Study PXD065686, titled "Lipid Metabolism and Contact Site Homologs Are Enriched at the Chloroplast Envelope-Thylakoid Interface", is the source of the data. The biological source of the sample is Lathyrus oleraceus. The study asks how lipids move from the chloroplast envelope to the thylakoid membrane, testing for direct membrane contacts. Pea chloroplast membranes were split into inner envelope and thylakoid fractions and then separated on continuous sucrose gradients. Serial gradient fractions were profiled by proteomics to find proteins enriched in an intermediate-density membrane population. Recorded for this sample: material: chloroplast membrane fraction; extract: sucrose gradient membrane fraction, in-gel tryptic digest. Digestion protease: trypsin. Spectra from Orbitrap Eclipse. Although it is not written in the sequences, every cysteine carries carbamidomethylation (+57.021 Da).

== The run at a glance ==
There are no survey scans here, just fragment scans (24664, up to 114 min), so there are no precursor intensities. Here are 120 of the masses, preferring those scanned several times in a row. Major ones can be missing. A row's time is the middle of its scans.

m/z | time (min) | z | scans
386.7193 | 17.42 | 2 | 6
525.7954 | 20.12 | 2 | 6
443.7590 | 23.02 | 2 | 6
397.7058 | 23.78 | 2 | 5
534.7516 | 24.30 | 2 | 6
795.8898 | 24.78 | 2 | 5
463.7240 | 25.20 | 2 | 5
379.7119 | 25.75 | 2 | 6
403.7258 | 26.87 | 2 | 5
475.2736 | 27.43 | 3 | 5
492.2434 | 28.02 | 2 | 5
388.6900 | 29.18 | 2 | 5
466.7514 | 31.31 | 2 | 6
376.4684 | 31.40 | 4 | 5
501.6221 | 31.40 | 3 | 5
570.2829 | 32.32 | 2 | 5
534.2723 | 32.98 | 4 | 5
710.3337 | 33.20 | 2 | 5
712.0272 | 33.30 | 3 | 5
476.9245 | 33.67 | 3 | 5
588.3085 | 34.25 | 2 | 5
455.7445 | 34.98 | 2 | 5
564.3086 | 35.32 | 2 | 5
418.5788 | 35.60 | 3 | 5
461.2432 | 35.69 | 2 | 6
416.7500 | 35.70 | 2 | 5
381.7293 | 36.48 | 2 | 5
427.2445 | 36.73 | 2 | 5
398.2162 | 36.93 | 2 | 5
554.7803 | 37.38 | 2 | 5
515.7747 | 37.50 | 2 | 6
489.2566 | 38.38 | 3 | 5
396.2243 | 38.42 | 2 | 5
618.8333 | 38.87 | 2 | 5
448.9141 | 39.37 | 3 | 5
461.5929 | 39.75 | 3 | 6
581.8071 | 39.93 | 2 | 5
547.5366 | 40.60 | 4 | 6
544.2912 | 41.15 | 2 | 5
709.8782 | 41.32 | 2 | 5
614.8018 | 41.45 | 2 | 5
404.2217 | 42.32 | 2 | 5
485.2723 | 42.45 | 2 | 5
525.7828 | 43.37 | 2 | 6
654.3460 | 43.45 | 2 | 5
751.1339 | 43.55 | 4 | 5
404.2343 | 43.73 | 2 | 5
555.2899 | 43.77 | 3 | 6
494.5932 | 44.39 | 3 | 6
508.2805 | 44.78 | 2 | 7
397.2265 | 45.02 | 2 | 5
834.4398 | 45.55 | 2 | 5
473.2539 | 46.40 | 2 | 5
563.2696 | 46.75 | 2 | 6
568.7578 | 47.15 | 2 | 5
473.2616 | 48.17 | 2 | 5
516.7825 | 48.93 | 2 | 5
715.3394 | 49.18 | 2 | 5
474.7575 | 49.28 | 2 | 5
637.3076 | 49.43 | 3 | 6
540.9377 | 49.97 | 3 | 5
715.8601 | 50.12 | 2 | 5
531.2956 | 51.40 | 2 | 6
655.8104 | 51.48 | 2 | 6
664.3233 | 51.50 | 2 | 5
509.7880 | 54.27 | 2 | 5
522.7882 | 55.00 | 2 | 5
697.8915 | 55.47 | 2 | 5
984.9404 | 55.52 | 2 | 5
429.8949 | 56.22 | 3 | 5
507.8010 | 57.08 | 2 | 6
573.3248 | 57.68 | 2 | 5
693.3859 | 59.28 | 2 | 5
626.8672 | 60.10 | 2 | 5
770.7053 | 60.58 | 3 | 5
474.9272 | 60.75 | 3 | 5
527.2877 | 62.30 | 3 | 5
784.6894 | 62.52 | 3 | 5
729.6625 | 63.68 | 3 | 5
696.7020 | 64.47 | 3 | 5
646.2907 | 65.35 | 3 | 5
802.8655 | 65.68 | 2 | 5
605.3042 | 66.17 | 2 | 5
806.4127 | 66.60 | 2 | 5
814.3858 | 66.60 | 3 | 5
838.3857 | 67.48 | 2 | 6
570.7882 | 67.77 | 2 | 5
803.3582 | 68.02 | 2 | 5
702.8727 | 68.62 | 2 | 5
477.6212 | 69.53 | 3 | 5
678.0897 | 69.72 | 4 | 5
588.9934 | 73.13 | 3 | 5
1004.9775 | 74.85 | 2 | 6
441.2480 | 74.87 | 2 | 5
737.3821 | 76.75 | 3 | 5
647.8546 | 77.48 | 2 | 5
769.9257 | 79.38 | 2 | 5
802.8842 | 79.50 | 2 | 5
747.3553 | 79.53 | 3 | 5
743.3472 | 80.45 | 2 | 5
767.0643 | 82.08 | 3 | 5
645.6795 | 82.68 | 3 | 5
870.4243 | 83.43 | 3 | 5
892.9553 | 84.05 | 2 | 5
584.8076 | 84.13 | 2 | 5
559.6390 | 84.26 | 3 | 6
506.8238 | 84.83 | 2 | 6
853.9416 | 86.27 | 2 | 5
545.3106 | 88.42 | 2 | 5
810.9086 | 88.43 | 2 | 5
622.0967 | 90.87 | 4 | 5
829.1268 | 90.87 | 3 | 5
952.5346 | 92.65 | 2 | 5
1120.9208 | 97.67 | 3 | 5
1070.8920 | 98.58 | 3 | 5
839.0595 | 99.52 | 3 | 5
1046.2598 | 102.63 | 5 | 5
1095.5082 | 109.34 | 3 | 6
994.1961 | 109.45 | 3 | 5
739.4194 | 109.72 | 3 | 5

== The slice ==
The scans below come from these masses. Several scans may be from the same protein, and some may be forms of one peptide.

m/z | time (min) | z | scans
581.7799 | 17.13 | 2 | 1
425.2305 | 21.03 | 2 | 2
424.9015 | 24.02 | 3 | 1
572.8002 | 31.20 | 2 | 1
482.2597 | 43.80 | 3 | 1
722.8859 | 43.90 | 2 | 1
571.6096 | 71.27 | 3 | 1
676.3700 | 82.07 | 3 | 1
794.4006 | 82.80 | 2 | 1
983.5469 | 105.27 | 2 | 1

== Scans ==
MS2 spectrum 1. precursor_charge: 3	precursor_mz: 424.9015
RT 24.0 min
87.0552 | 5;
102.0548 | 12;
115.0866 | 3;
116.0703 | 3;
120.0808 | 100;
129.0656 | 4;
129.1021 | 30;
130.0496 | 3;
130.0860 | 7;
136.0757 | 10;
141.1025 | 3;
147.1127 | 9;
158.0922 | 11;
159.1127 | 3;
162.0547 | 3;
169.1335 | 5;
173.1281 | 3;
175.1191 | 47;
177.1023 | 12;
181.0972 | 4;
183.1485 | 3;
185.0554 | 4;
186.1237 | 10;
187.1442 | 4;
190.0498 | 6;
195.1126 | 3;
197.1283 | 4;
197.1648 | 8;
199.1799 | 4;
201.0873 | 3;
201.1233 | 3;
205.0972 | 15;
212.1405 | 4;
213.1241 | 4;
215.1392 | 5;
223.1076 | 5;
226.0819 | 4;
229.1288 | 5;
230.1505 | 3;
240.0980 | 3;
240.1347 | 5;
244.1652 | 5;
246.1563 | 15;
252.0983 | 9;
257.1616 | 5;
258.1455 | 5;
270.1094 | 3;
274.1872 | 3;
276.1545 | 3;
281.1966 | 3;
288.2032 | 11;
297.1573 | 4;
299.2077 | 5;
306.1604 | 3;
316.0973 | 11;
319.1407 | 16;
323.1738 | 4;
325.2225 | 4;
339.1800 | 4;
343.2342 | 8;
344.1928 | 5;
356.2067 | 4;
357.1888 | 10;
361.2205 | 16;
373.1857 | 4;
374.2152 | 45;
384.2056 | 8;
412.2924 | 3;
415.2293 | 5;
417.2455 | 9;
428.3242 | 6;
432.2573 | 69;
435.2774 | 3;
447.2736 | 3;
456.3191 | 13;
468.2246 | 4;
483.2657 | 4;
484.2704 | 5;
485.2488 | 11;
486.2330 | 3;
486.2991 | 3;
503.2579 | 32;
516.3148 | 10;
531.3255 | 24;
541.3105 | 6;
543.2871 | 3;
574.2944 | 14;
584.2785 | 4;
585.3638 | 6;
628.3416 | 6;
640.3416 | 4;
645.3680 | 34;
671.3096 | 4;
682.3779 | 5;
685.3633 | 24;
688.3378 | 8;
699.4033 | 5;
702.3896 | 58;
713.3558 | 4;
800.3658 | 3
Best candidate: KTLIENAEQAR (prob. 99%)
From: 5'-3' exonuclease domain-containing protein (KIW84_073122, A0A9D4ZYI5)
Peak assignments:
- 87.0552: imm. N
- 102.0548: imm. E
- 158.0922: y1-NH3
- 175.1191: y1
- 212.1405: b2-H2O
- 213.1241: b2-NH3
- 229.1288: y2-NH3
- 230.1505: b2
- 246.1563: y2
- 325.2225: b3-H2O
- 343.2342: b3
- 356.2067: y3-H2O
- 357.1888: y3-NH3
- 374.2152: y3
- 428.3242: a4
- 456.3191: b4
- 485.2488: y4-H2O
- 486.2330: y4-NH3
- 503.2579: y4
- 574.2944: y5
- 585.3638: b5
- 671.3096: y6-NH3
- 682.3779: b6-NH3
- 688.3378: y6
- 699.4033: b6
Likely interfering peptide: FGNVASVR, 2+, precursor 425.23. Ions: b2 205.0972, y2 274.1872, b3 319.1407, y3 361.2205, y4 432.2573, y5 531.3255, y6 645.3680, y7 702.3896

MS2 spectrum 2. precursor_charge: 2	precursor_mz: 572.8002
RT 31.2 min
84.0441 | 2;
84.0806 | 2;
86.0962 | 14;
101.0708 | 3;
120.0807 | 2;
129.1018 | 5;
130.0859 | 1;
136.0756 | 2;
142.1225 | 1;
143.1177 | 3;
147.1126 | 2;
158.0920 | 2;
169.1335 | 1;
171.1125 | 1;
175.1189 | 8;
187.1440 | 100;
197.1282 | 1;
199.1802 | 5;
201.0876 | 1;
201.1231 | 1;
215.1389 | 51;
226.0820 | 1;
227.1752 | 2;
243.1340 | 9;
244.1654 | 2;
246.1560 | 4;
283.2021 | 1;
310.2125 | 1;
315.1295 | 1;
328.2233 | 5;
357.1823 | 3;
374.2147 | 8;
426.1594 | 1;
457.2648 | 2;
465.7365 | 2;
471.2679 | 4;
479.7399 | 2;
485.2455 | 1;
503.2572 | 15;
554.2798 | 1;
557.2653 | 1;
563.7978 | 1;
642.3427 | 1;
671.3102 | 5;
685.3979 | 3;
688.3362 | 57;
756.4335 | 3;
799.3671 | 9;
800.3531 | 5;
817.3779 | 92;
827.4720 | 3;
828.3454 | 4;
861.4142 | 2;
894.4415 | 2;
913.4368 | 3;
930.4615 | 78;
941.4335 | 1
Compared with scan 1, this peptide measures about 128.10 Da lighter. The peaks in common include that scan's y1, y2, y3, y4 and y6. Moved by the same mass: scan 1's b3 to 215.1389 (b2 here), b4 to 328.2233 (b3 here), b5 to 457.2648 (b4 here).
Best candidate: TLIENAEQAR (prob. 99%)
From: 5'-3' exonuclease domain-containing protein (KIW84_073122, A0A9D4ZYI5)
Peak assignments:
- 84.0441: imm. E-H2O
- 86.0962: imm. L/I
- 101.0708: imm. Q
- 158.0920: y1-NH3
- 175.1189: y1
- 187.1440: a2
- 197.1282: b2-H2O
- 199.1802: internal LI-CO
- 201.0876: internal AE
- 215.1389: b2
- 227.1752: internal LI
- 243.1340: internal IE
- 246.1560: y2
- 310.2125: b3-H2O
- 315.1295: internal ENA
- 328.2233: b3
- 374.2147: y3
- 457.2648: b4
- 465.7365: y8(2+)
- 485.2455: y4-H2O
- 503.2572: y4
- 554.2798: b5-NH3
- 557.2653: y5-NH3
- 563.7978: prec-H2O(2+)
- 642.3427: b6
- 671.3102: y6-NH3
- 688.3362: y6
- 799.3671: y7-H2O
- 800.3531: y7-NH3
- 817.3779: y7
- 913.4368: y8-NH3
- 930.4615: y8

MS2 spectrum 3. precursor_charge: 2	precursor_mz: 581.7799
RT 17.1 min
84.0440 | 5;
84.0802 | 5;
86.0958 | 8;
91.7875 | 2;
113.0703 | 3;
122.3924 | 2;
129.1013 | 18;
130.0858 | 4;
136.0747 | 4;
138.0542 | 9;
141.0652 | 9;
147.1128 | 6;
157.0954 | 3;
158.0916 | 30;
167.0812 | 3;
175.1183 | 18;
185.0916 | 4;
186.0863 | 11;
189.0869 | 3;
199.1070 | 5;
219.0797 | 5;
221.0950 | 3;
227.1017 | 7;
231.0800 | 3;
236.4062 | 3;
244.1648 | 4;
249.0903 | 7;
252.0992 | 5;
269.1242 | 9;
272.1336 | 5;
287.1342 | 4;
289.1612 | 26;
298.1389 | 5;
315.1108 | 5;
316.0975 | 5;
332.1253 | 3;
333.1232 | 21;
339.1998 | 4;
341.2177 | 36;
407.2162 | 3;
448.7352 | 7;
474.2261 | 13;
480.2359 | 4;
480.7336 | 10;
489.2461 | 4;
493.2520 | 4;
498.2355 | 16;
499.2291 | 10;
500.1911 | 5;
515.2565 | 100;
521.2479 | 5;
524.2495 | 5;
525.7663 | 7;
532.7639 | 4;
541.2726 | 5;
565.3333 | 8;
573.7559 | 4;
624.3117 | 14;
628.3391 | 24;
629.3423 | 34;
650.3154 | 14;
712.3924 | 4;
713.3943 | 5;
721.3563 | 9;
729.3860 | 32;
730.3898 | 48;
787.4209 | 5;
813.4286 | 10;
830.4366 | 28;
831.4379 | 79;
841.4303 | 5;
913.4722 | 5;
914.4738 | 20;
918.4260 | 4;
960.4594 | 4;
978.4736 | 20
Best candidate: NAM[Oxidation]TTLPENR (prob. 99%)
From: Photosynthetic NDH subunit of lumenal location 2 (KIW84_023471, A0A9D4YFL2)
Peak assignments:
- 84.0440: imm. E-H2O
- 86.0958: imm. L/I
- 158.0916: a2
- 175.1183: y1
- 186.0863: b2
- 269.1242: b3-CH4SO
- 272.1336: y2-NH3
- 289.1612: y2
- 315.1108: b3-H2O
- 316.0975: b3-NH3
- 333.1232: b3
- 480.2359: y8-H2O(2+)
- 498.2355: y4-NH3
- 515.2565: y4
- 628.3391: y5
- 729.3860: y6
- 830.4366: y7
- 913.4722: y8-CH4SO

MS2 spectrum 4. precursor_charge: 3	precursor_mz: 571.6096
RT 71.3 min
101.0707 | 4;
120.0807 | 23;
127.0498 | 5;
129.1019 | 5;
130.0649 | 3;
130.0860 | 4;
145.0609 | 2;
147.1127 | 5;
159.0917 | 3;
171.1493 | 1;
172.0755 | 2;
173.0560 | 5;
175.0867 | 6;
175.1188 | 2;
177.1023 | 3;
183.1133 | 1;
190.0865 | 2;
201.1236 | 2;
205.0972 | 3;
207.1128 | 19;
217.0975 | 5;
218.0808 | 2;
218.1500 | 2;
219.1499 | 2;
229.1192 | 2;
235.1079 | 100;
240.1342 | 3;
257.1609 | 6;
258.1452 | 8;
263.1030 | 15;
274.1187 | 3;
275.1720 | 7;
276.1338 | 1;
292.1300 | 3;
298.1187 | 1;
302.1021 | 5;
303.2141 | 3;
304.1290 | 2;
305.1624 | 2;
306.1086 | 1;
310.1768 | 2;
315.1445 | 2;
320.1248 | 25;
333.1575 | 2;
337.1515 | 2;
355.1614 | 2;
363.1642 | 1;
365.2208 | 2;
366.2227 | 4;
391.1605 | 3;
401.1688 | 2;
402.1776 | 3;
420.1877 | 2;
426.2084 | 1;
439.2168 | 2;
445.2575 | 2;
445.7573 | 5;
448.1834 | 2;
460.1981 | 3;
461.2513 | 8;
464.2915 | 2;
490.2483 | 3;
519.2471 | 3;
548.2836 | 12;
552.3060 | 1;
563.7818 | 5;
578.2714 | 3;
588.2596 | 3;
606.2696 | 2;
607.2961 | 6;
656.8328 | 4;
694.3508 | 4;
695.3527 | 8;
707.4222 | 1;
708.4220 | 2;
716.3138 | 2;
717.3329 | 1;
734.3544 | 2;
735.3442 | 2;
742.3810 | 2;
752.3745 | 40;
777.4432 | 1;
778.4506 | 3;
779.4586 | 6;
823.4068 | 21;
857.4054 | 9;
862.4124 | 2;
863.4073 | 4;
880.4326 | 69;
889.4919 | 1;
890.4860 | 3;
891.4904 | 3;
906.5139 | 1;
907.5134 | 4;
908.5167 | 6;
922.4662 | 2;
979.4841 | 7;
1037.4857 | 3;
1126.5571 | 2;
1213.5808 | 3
Best candidate: GDEVVSFGVEDFEKR (prob. 99%)
From: 5'-3' exonuclease domain-containing protein (KIW84_073122, A0A9D4ZYI5)
Peak assignments:
- 120.0807: imm. F
- 145.0609: a2
- 173.0560: b2
- 175.1188: y1
- 302.1021: b3
- 303.2141: y2
- 401.1688: b4
- 490.2483: y8(2+)
- 563.7818: y9(2+)
- 607.2961: y10(2+)
- 656.8328: y11(2+)
- 694.3508: y5
- 823.4068: y6
- 922.4662: y7
- 979.4841: y8
- 1126.5571: y9
- 1213.5808: y10
Likely interfering peptide: DFGAGFSWQK, 2+, precursor 571.77. Ions: y1 147.1127, b2 263.1030, y2 275.1720, b3 320.1248, b4 391.1605, b5 448.1834, y3 461.2513, y4 548.2836, y5 695.3527, y6 752.3745, y8 880.4326

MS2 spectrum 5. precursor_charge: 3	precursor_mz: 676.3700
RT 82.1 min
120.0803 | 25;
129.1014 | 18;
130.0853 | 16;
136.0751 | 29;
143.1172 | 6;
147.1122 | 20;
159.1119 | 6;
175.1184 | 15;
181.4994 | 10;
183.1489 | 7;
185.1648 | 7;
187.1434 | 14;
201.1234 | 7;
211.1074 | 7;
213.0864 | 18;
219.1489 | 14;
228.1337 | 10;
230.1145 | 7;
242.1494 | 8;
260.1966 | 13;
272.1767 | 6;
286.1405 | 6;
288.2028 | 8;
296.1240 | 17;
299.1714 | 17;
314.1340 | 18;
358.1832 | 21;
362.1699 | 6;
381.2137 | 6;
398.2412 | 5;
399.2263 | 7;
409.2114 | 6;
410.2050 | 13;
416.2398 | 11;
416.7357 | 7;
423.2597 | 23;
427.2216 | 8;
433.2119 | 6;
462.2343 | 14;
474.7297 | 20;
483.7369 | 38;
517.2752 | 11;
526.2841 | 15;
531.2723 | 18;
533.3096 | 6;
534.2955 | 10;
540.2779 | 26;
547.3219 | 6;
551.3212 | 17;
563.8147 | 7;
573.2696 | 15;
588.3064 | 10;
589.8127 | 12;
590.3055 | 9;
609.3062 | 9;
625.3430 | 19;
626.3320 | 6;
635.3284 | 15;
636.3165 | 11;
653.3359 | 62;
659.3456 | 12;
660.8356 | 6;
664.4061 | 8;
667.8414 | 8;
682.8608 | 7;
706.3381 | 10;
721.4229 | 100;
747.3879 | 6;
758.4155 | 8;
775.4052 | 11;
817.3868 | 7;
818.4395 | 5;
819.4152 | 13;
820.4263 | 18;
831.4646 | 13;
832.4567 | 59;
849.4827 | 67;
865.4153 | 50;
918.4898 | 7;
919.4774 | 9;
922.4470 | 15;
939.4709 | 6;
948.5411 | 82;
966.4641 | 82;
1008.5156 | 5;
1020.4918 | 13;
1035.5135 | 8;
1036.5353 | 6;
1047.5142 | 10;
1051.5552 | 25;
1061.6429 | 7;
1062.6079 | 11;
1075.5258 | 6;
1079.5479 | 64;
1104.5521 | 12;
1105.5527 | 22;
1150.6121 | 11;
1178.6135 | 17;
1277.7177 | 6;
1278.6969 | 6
Best candidate: SNRPPTPDTIVQGLQYLK (prob. 99%)
From: 5'-3' exonuclease domain-containing protein (KIW84_073122, A0A9D4ZYI5)
Peak assignments:
- 129.1014: y1-H2O
- 130.0853: y1-NH3
- 136.0751: imm. Y
- 147.1122: y1
- 213.0864: internal PD
- 228.1337: internal VQ
- 242.1494: internal LQ
- 260.1966: y2
- 296.1240: internal TPD-H2O
- 299.1714: internal QGL
- 314.1340: internal TPD
- 358.1832: b3
- 398.2412: internal IVQG
- 416.7357: y7-NH3(2+)
- 423.2597: y3
- 427.2216: internal PDTI
- 433.2119: b8(2+)
- 462.2343: internal GLQY
- 474.7297: b9-H2O(2+)
- 483.7369: b9(2+)
- 526.2841: internal PDTIV
- 531.2723: b10-H2O(2+)
- 533.3096: y4-H2O
- 534.2955: y4-NH3
- 540.2779: b10(2+)
- 551.3212: y4
- 589.8127: b11(2+)
- 625.3430: a6
- 635.3284: b6-H2O
- 636.3165: b6-NH3
- 653.3359: b6
- 664.4061: y5
- 721.4229: y6
- 832.4567: y7-NH3
- 849.4827: y7
- 865.4153: b8
- 966.4641: b9
- 1051.5552: a10
- 1061.6429: y9
- 1079.5479: b10
- 1178.6135: b11
- 1277.7177: y11

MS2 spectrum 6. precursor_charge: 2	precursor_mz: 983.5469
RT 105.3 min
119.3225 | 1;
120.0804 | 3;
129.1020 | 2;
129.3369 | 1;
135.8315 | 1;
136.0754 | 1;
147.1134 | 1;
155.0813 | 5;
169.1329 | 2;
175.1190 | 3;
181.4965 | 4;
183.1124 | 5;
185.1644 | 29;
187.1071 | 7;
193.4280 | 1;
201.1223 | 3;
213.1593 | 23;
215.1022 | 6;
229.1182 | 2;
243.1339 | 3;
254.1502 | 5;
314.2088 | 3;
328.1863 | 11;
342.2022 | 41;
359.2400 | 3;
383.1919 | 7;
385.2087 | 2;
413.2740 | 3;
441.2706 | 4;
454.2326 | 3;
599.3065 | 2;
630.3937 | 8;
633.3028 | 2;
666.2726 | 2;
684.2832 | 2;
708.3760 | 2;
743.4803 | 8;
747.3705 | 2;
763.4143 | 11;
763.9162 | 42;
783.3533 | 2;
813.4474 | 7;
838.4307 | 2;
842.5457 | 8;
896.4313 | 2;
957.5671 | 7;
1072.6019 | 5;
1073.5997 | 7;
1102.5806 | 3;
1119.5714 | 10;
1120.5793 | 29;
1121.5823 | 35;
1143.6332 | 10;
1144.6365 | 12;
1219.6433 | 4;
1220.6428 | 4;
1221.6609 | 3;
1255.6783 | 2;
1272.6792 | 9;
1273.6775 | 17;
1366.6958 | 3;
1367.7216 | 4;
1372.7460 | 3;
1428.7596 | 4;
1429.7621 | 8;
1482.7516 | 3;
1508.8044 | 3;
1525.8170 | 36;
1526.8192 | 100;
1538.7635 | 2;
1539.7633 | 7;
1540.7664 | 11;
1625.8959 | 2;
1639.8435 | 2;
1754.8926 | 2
Best candidate: VIEVPGVEADDVIGTLALR (prob. 99%)
From: 5'-3' exonuclease domain-containing protein (KIW84_073122, A0A9D4ZYI5)
Peak assignments:
- 175.1190: y1
- 185.1644: a2
- 213.1593: b2
- 254.1502: internal VPG
- 314.2088: a3
- 328.1863: internal DVI
- 342.2022: b3
- 359.2400: y3
- 383.1919: internal EVPG
- 385.2087: internal DVIG
- 413.2740: a4
- 441.2706: b4
- 454.2326: internal PGVEA
- 630.3937: y6
- 743.4803: y7
- 763.4143: y15(2+)
- 842.5457: y8
- 957.5671: y9
- 1072.6019: y10
- 1143.6332: y11
- 1144.6365: y11 iso1
- 1272.6792: y12
- 1428.7596: y14
- 1508.8044: y15-NH3
- 1525.8170: y15

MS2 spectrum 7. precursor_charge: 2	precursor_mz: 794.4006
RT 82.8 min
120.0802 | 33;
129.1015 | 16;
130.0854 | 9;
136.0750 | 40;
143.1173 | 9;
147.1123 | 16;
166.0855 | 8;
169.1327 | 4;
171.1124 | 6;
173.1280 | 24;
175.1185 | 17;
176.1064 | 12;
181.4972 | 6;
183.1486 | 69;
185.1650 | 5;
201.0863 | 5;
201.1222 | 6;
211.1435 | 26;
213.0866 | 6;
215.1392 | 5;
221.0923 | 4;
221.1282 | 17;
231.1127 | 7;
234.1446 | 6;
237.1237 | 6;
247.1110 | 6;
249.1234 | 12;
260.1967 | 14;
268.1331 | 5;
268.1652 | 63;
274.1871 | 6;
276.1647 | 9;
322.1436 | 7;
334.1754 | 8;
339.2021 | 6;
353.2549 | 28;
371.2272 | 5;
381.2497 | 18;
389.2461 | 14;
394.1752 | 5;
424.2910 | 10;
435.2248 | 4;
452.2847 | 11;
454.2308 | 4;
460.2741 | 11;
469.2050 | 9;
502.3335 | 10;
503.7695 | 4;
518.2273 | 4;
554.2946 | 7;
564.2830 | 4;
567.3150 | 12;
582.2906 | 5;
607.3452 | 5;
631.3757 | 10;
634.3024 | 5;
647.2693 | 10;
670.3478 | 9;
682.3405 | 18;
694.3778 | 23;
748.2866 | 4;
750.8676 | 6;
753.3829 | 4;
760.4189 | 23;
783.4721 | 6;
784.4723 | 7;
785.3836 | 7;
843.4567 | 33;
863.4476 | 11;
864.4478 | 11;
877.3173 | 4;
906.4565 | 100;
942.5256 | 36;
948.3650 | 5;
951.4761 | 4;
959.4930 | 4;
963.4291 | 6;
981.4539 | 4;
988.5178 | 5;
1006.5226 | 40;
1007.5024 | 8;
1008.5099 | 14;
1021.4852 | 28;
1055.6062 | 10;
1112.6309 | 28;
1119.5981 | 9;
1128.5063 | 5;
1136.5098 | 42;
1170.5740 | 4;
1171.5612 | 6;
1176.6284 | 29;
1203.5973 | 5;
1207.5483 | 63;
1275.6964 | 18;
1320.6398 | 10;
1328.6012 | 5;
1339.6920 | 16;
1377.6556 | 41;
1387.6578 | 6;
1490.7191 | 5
Best candidate: PLGLADDPDSFAELK (prob. 99%)
From: Chlorophyll a-b binding protein 215, chloroplastic (CAB215, P27520)
Peak assignments:
- 120.0802: imm. F
- 129.1015: y1-H2O
- 130.0854: y1-NH3
- 143.1173: internal LG-CO
- 147.1123: y1
- 171.1124: internal LG
- 183.1486: a2
- 201.0863: internal AE
- 211.1435: b2
- 213.0866: internal DP
- 260.1967: y2
- 268.1652: b3
- 353.2549: a4
- 371.2272: y3-H2O
- 381.2497: b4
- 424.2910: a5
- 452.2847: b5
- 460.2741: y4
- 518.2273: internal PDSFA
- 567.3150: b6
- 607.3452: y5
- 647.2693: internal PDSFAE
- 682.3405: b7
- 694.3778: y6
- 906.4565: y8
- 981.4539: b10
- 1021.4852: y9
- 1136.5098: y10
- 1207.5483: y11
- 1320.6398: y12
- 1328.6012: b13
- 1377.6556: y13

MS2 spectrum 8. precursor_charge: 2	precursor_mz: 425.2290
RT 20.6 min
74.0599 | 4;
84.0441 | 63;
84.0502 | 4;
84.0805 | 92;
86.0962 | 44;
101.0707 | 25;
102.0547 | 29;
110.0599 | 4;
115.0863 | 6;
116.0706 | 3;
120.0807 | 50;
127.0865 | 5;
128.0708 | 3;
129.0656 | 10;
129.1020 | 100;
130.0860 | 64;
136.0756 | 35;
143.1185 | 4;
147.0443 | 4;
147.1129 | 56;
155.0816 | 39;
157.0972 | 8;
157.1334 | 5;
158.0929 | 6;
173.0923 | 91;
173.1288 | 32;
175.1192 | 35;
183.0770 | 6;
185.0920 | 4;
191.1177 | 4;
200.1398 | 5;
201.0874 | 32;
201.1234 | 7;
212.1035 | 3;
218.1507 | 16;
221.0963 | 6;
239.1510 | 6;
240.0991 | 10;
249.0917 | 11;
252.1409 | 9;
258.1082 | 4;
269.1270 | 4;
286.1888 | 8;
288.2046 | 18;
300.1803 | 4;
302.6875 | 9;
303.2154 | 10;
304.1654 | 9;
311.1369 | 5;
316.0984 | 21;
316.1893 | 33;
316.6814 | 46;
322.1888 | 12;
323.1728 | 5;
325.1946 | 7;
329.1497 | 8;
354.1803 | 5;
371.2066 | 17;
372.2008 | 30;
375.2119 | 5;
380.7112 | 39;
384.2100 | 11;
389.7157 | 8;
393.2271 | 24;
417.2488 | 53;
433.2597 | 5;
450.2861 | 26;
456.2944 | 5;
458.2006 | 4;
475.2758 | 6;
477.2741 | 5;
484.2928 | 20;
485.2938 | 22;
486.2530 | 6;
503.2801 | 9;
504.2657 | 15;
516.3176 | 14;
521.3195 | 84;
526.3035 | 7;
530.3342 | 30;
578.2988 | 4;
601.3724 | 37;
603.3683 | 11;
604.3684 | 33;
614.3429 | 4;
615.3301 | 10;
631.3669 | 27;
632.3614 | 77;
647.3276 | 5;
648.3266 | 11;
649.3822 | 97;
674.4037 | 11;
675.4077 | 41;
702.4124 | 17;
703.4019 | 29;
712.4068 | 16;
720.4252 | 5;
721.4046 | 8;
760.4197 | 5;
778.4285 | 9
Best candidate: M[Oxidation]TAILER (prob. 90%)
From: Photosystem II protein D1 (psbA, P06585)
Peak assignments:
- 74.0599: imm. T
- 84.0441: imm. E-H2O
- 86.0962: imm. L/I
- 102.0547: imm. E
- 158.0929: y1-NH3
- 175.1192: y1
- 185.0920: b2-CH4SO
- 221.0963: a2
- 249.0917: b2
- 304.1654: y2
- 417.2488: y3
- 530.3342: y4
- 601.3724: y5
- 702.4124: y6

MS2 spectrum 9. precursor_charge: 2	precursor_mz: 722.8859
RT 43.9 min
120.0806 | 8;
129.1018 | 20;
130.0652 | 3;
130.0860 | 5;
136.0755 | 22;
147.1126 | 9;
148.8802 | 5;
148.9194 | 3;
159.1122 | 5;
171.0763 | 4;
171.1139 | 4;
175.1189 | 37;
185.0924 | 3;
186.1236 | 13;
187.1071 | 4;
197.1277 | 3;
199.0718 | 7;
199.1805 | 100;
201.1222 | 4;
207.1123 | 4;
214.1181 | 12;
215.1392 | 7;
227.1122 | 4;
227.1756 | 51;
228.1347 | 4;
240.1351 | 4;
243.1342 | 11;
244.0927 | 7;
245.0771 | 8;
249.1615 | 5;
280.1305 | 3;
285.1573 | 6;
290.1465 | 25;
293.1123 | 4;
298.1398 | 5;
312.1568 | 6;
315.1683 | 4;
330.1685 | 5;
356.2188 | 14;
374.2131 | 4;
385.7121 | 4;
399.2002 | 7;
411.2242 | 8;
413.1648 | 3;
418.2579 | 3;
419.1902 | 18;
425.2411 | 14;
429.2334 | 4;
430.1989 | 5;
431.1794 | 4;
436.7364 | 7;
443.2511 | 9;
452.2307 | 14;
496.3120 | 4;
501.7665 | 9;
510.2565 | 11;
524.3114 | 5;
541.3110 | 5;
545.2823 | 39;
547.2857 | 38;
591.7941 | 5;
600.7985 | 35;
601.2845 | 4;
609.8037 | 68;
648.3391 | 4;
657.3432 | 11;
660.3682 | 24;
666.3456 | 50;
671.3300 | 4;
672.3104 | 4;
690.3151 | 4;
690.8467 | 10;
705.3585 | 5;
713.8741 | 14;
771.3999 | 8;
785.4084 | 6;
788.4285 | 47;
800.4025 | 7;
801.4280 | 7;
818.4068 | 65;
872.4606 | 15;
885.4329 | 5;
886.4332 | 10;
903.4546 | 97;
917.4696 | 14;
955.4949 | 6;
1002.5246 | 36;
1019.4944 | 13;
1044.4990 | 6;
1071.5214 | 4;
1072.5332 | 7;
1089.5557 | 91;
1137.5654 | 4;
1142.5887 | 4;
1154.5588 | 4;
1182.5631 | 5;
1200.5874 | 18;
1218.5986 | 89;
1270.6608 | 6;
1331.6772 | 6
Best candidate: LLESVDQIKEDR (prob. 99%)
From: 5'-3' exonuclease domain-containing protein (KIW84_073122, A0A9D4ZYI5)
Peak assignments:
- 159.1122: internal SV-CO
- 175.1189: y1
- 187.1071: internal SV
- 199.1805: a2
- 215.1392: internal LE-CO
- 227.1756: b2
- 243.1342: internal LE
- 244.0927: internal DQ
- 245.0771: internal ED
- 290.1465: y2
- 312.1568: internal LES-H2O
- 330.1685: internal LES
- 356.2188: b3
- 385.7121: y6-H2O(2+)
- 419.1902: y3
- 425.2411: b4-H2O
- 429.2334: internal LESV
- 431.1794: internal ESVD
- 443.2511: b4
- 452.2307: y7(2+)
- 501.7665: y8(2+)
- 524.3114: b5-H2O
- 545.2823: y9(2+)
- 547.2857: y4
- 600.7985: y10-H2O(2+)
- 601.2845: y10-NH3(2+)
- 609.8037: y10(2+)
- 657.3432: b6
- 660.3682: y5
- 666.3456: y11(2+)
- 771.3999: y6-NH3
- 785.4084: b7
- 788.4285: y6
- 886.4332: y7-NH3
- 903.4546: y7
- 1002.5246: y8
- 1072.5332: y9-NH3
- 1089.5557: y9
- 1200.5874: y10-H2O
- 1218.5986: y10
- 1270.6608: b11
- 1331.6772: y11

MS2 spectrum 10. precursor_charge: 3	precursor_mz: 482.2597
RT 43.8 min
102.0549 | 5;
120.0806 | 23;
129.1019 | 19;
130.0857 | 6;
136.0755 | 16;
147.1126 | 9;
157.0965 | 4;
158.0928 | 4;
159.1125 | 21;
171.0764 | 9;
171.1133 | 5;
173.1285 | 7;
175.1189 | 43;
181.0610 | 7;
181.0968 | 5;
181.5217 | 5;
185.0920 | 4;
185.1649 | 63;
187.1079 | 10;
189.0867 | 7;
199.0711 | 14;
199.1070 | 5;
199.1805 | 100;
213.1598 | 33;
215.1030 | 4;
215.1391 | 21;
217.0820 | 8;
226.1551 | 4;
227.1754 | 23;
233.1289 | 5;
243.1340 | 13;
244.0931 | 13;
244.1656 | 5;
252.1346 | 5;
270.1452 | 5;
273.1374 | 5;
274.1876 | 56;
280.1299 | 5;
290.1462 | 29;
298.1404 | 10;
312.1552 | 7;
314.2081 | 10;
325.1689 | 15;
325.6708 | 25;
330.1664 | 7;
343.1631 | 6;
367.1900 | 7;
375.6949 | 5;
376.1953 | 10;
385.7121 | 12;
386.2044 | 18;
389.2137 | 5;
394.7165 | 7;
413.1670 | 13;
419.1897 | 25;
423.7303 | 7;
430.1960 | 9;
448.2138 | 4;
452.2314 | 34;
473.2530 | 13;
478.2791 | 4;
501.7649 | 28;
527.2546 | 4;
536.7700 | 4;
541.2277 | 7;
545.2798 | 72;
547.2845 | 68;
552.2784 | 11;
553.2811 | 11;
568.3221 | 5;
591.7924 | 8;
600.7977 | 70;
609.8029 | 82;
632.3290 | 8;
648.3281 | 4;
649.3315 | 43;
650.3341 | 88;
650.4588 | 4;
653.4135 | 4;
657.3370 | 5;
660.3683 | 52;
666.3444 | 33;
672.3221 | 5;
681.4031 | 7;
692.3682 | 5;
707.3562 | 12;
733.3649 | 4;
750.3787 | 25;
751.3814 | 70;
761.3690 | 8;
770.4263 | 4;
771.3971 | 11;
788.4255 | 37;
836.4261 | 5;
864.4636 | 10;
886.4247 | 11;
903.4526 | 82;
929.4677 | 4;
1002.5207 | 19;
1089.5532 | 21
Same neutral mass as scan 9, in a different charge state and at about the same time. Recurring here: scan 9's y7, y7(2+), y8, y8(2+), y9, y9(2+), y10(2+) and y11(2+).
Best candidate: LLESVDQIKEDR (prob. 99%)
From: 5'-3' exonuclease domain-containing protein (KIW84_073122, A0A9D4ZYI5)
Peak assignments:
- 102.0549: imm. E
- 158.0928: y1-NH3
- 159.1125: internal SV-CO
- 175.1189: y1
- 187.1079: internal SV
- 189.0867: internal ES-CO
- 199.0711: internal ES-H2O
- 199.1805: a2
- 215.1030: internal VD
- 215.1391: internal LE-CO
- 217.0820: internal ES
- 227.1754: b2
- 243.1340: internal LE
- 244.0931: internal DQ
- 290.1462: y2
- 312.1552: internal LES-H2O
- 330.1664: internal LES
- 343.1631: internal VDQ
- 385.7121: y6-H2O(2+)
- 386.2044: y6-NH3(2+)
- 394.7165: y6(2+)
- 419.1897: y3
- 430.1960: internal SVDQ
- 452.2314: y7(2+)
- 501.7649: y8(2+)
- 536.7700: y9-NH3(2+)
- 545.2798: y9(2+)
- 547.2845: y4
- 600.7977: y10-H2O(2+)
- 609.8029: y10(2+)
- 660.3683: y5
- 666.3444: y11(2+)
- 771.3971: y6-NH3
- 788.4255: y6
- 886.4247: y7-NH3
- 903.4526: y7
- 1002.5207: y8
- 1089.5532: y9
Likely interfering peptide: VLTPYDVR, 2+, precursor 481.77. Ions: b2 213.1598, y2 274.1876, b3 314.2081, y3 389.2137, y4 552.2784, y5 649.3315, y6 750.3787

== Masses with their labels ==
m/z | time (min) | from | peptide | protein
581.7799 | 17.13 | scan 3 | NAM[Oxidation]TTLPENR | Photosynthetic NDH subunit of lumenal location 2 (A0A9D4YFL2)
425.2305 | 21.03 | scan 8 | M[Oxidation]TAILER | psbA
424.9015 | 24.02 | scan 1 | KTLIENAEQAR | 5'-3' exonuclease domain-containing protein (A0A9D4ZYI5)
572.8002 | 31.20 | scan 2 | TLIENAEQAR | 5'-3' exonuclease domain-containing protein (A0A9D4ZYI5)
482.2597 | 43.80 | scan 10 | LLESVDQIKEDR | 5'-3' exonuclease domain-containing protein (A0A9D4ZYI5)
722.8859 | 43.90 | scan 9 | LLESVDQIKEDR | 5'-3' exonuclease domain-containing protein (A0A9D4ZYI5)
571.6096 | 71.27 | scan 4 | GDEVVSFGVEDFEKR | 5'-3' exonuclease domain-containing protein (A0A9D4ZYI5)
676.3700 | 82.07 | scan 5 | SNRPPTPDTIVQGLQYLK | 5'-3' exonuclease domain-containing protein (A0A9D4ZYI5)
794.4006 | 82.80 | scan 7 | PLGLADDPDSFAELK | CAB215
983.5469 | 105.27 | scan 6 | VIEVPGVEADDVIGTLALR | 5'-3' exonuclease domain-containing protein (A0A9D4ZYI5)

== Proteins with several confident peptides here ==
- Scans 1, 2, 4, 5, 6, 9 and 10: 6 peptides of 5'-3' exonuclease domain-containing protein (KIW84_073122, A0A9D4ZYI5). These scans cover residues 209-226, 236-254, 288-302, 349-360 and 363-373 of its 442 residues.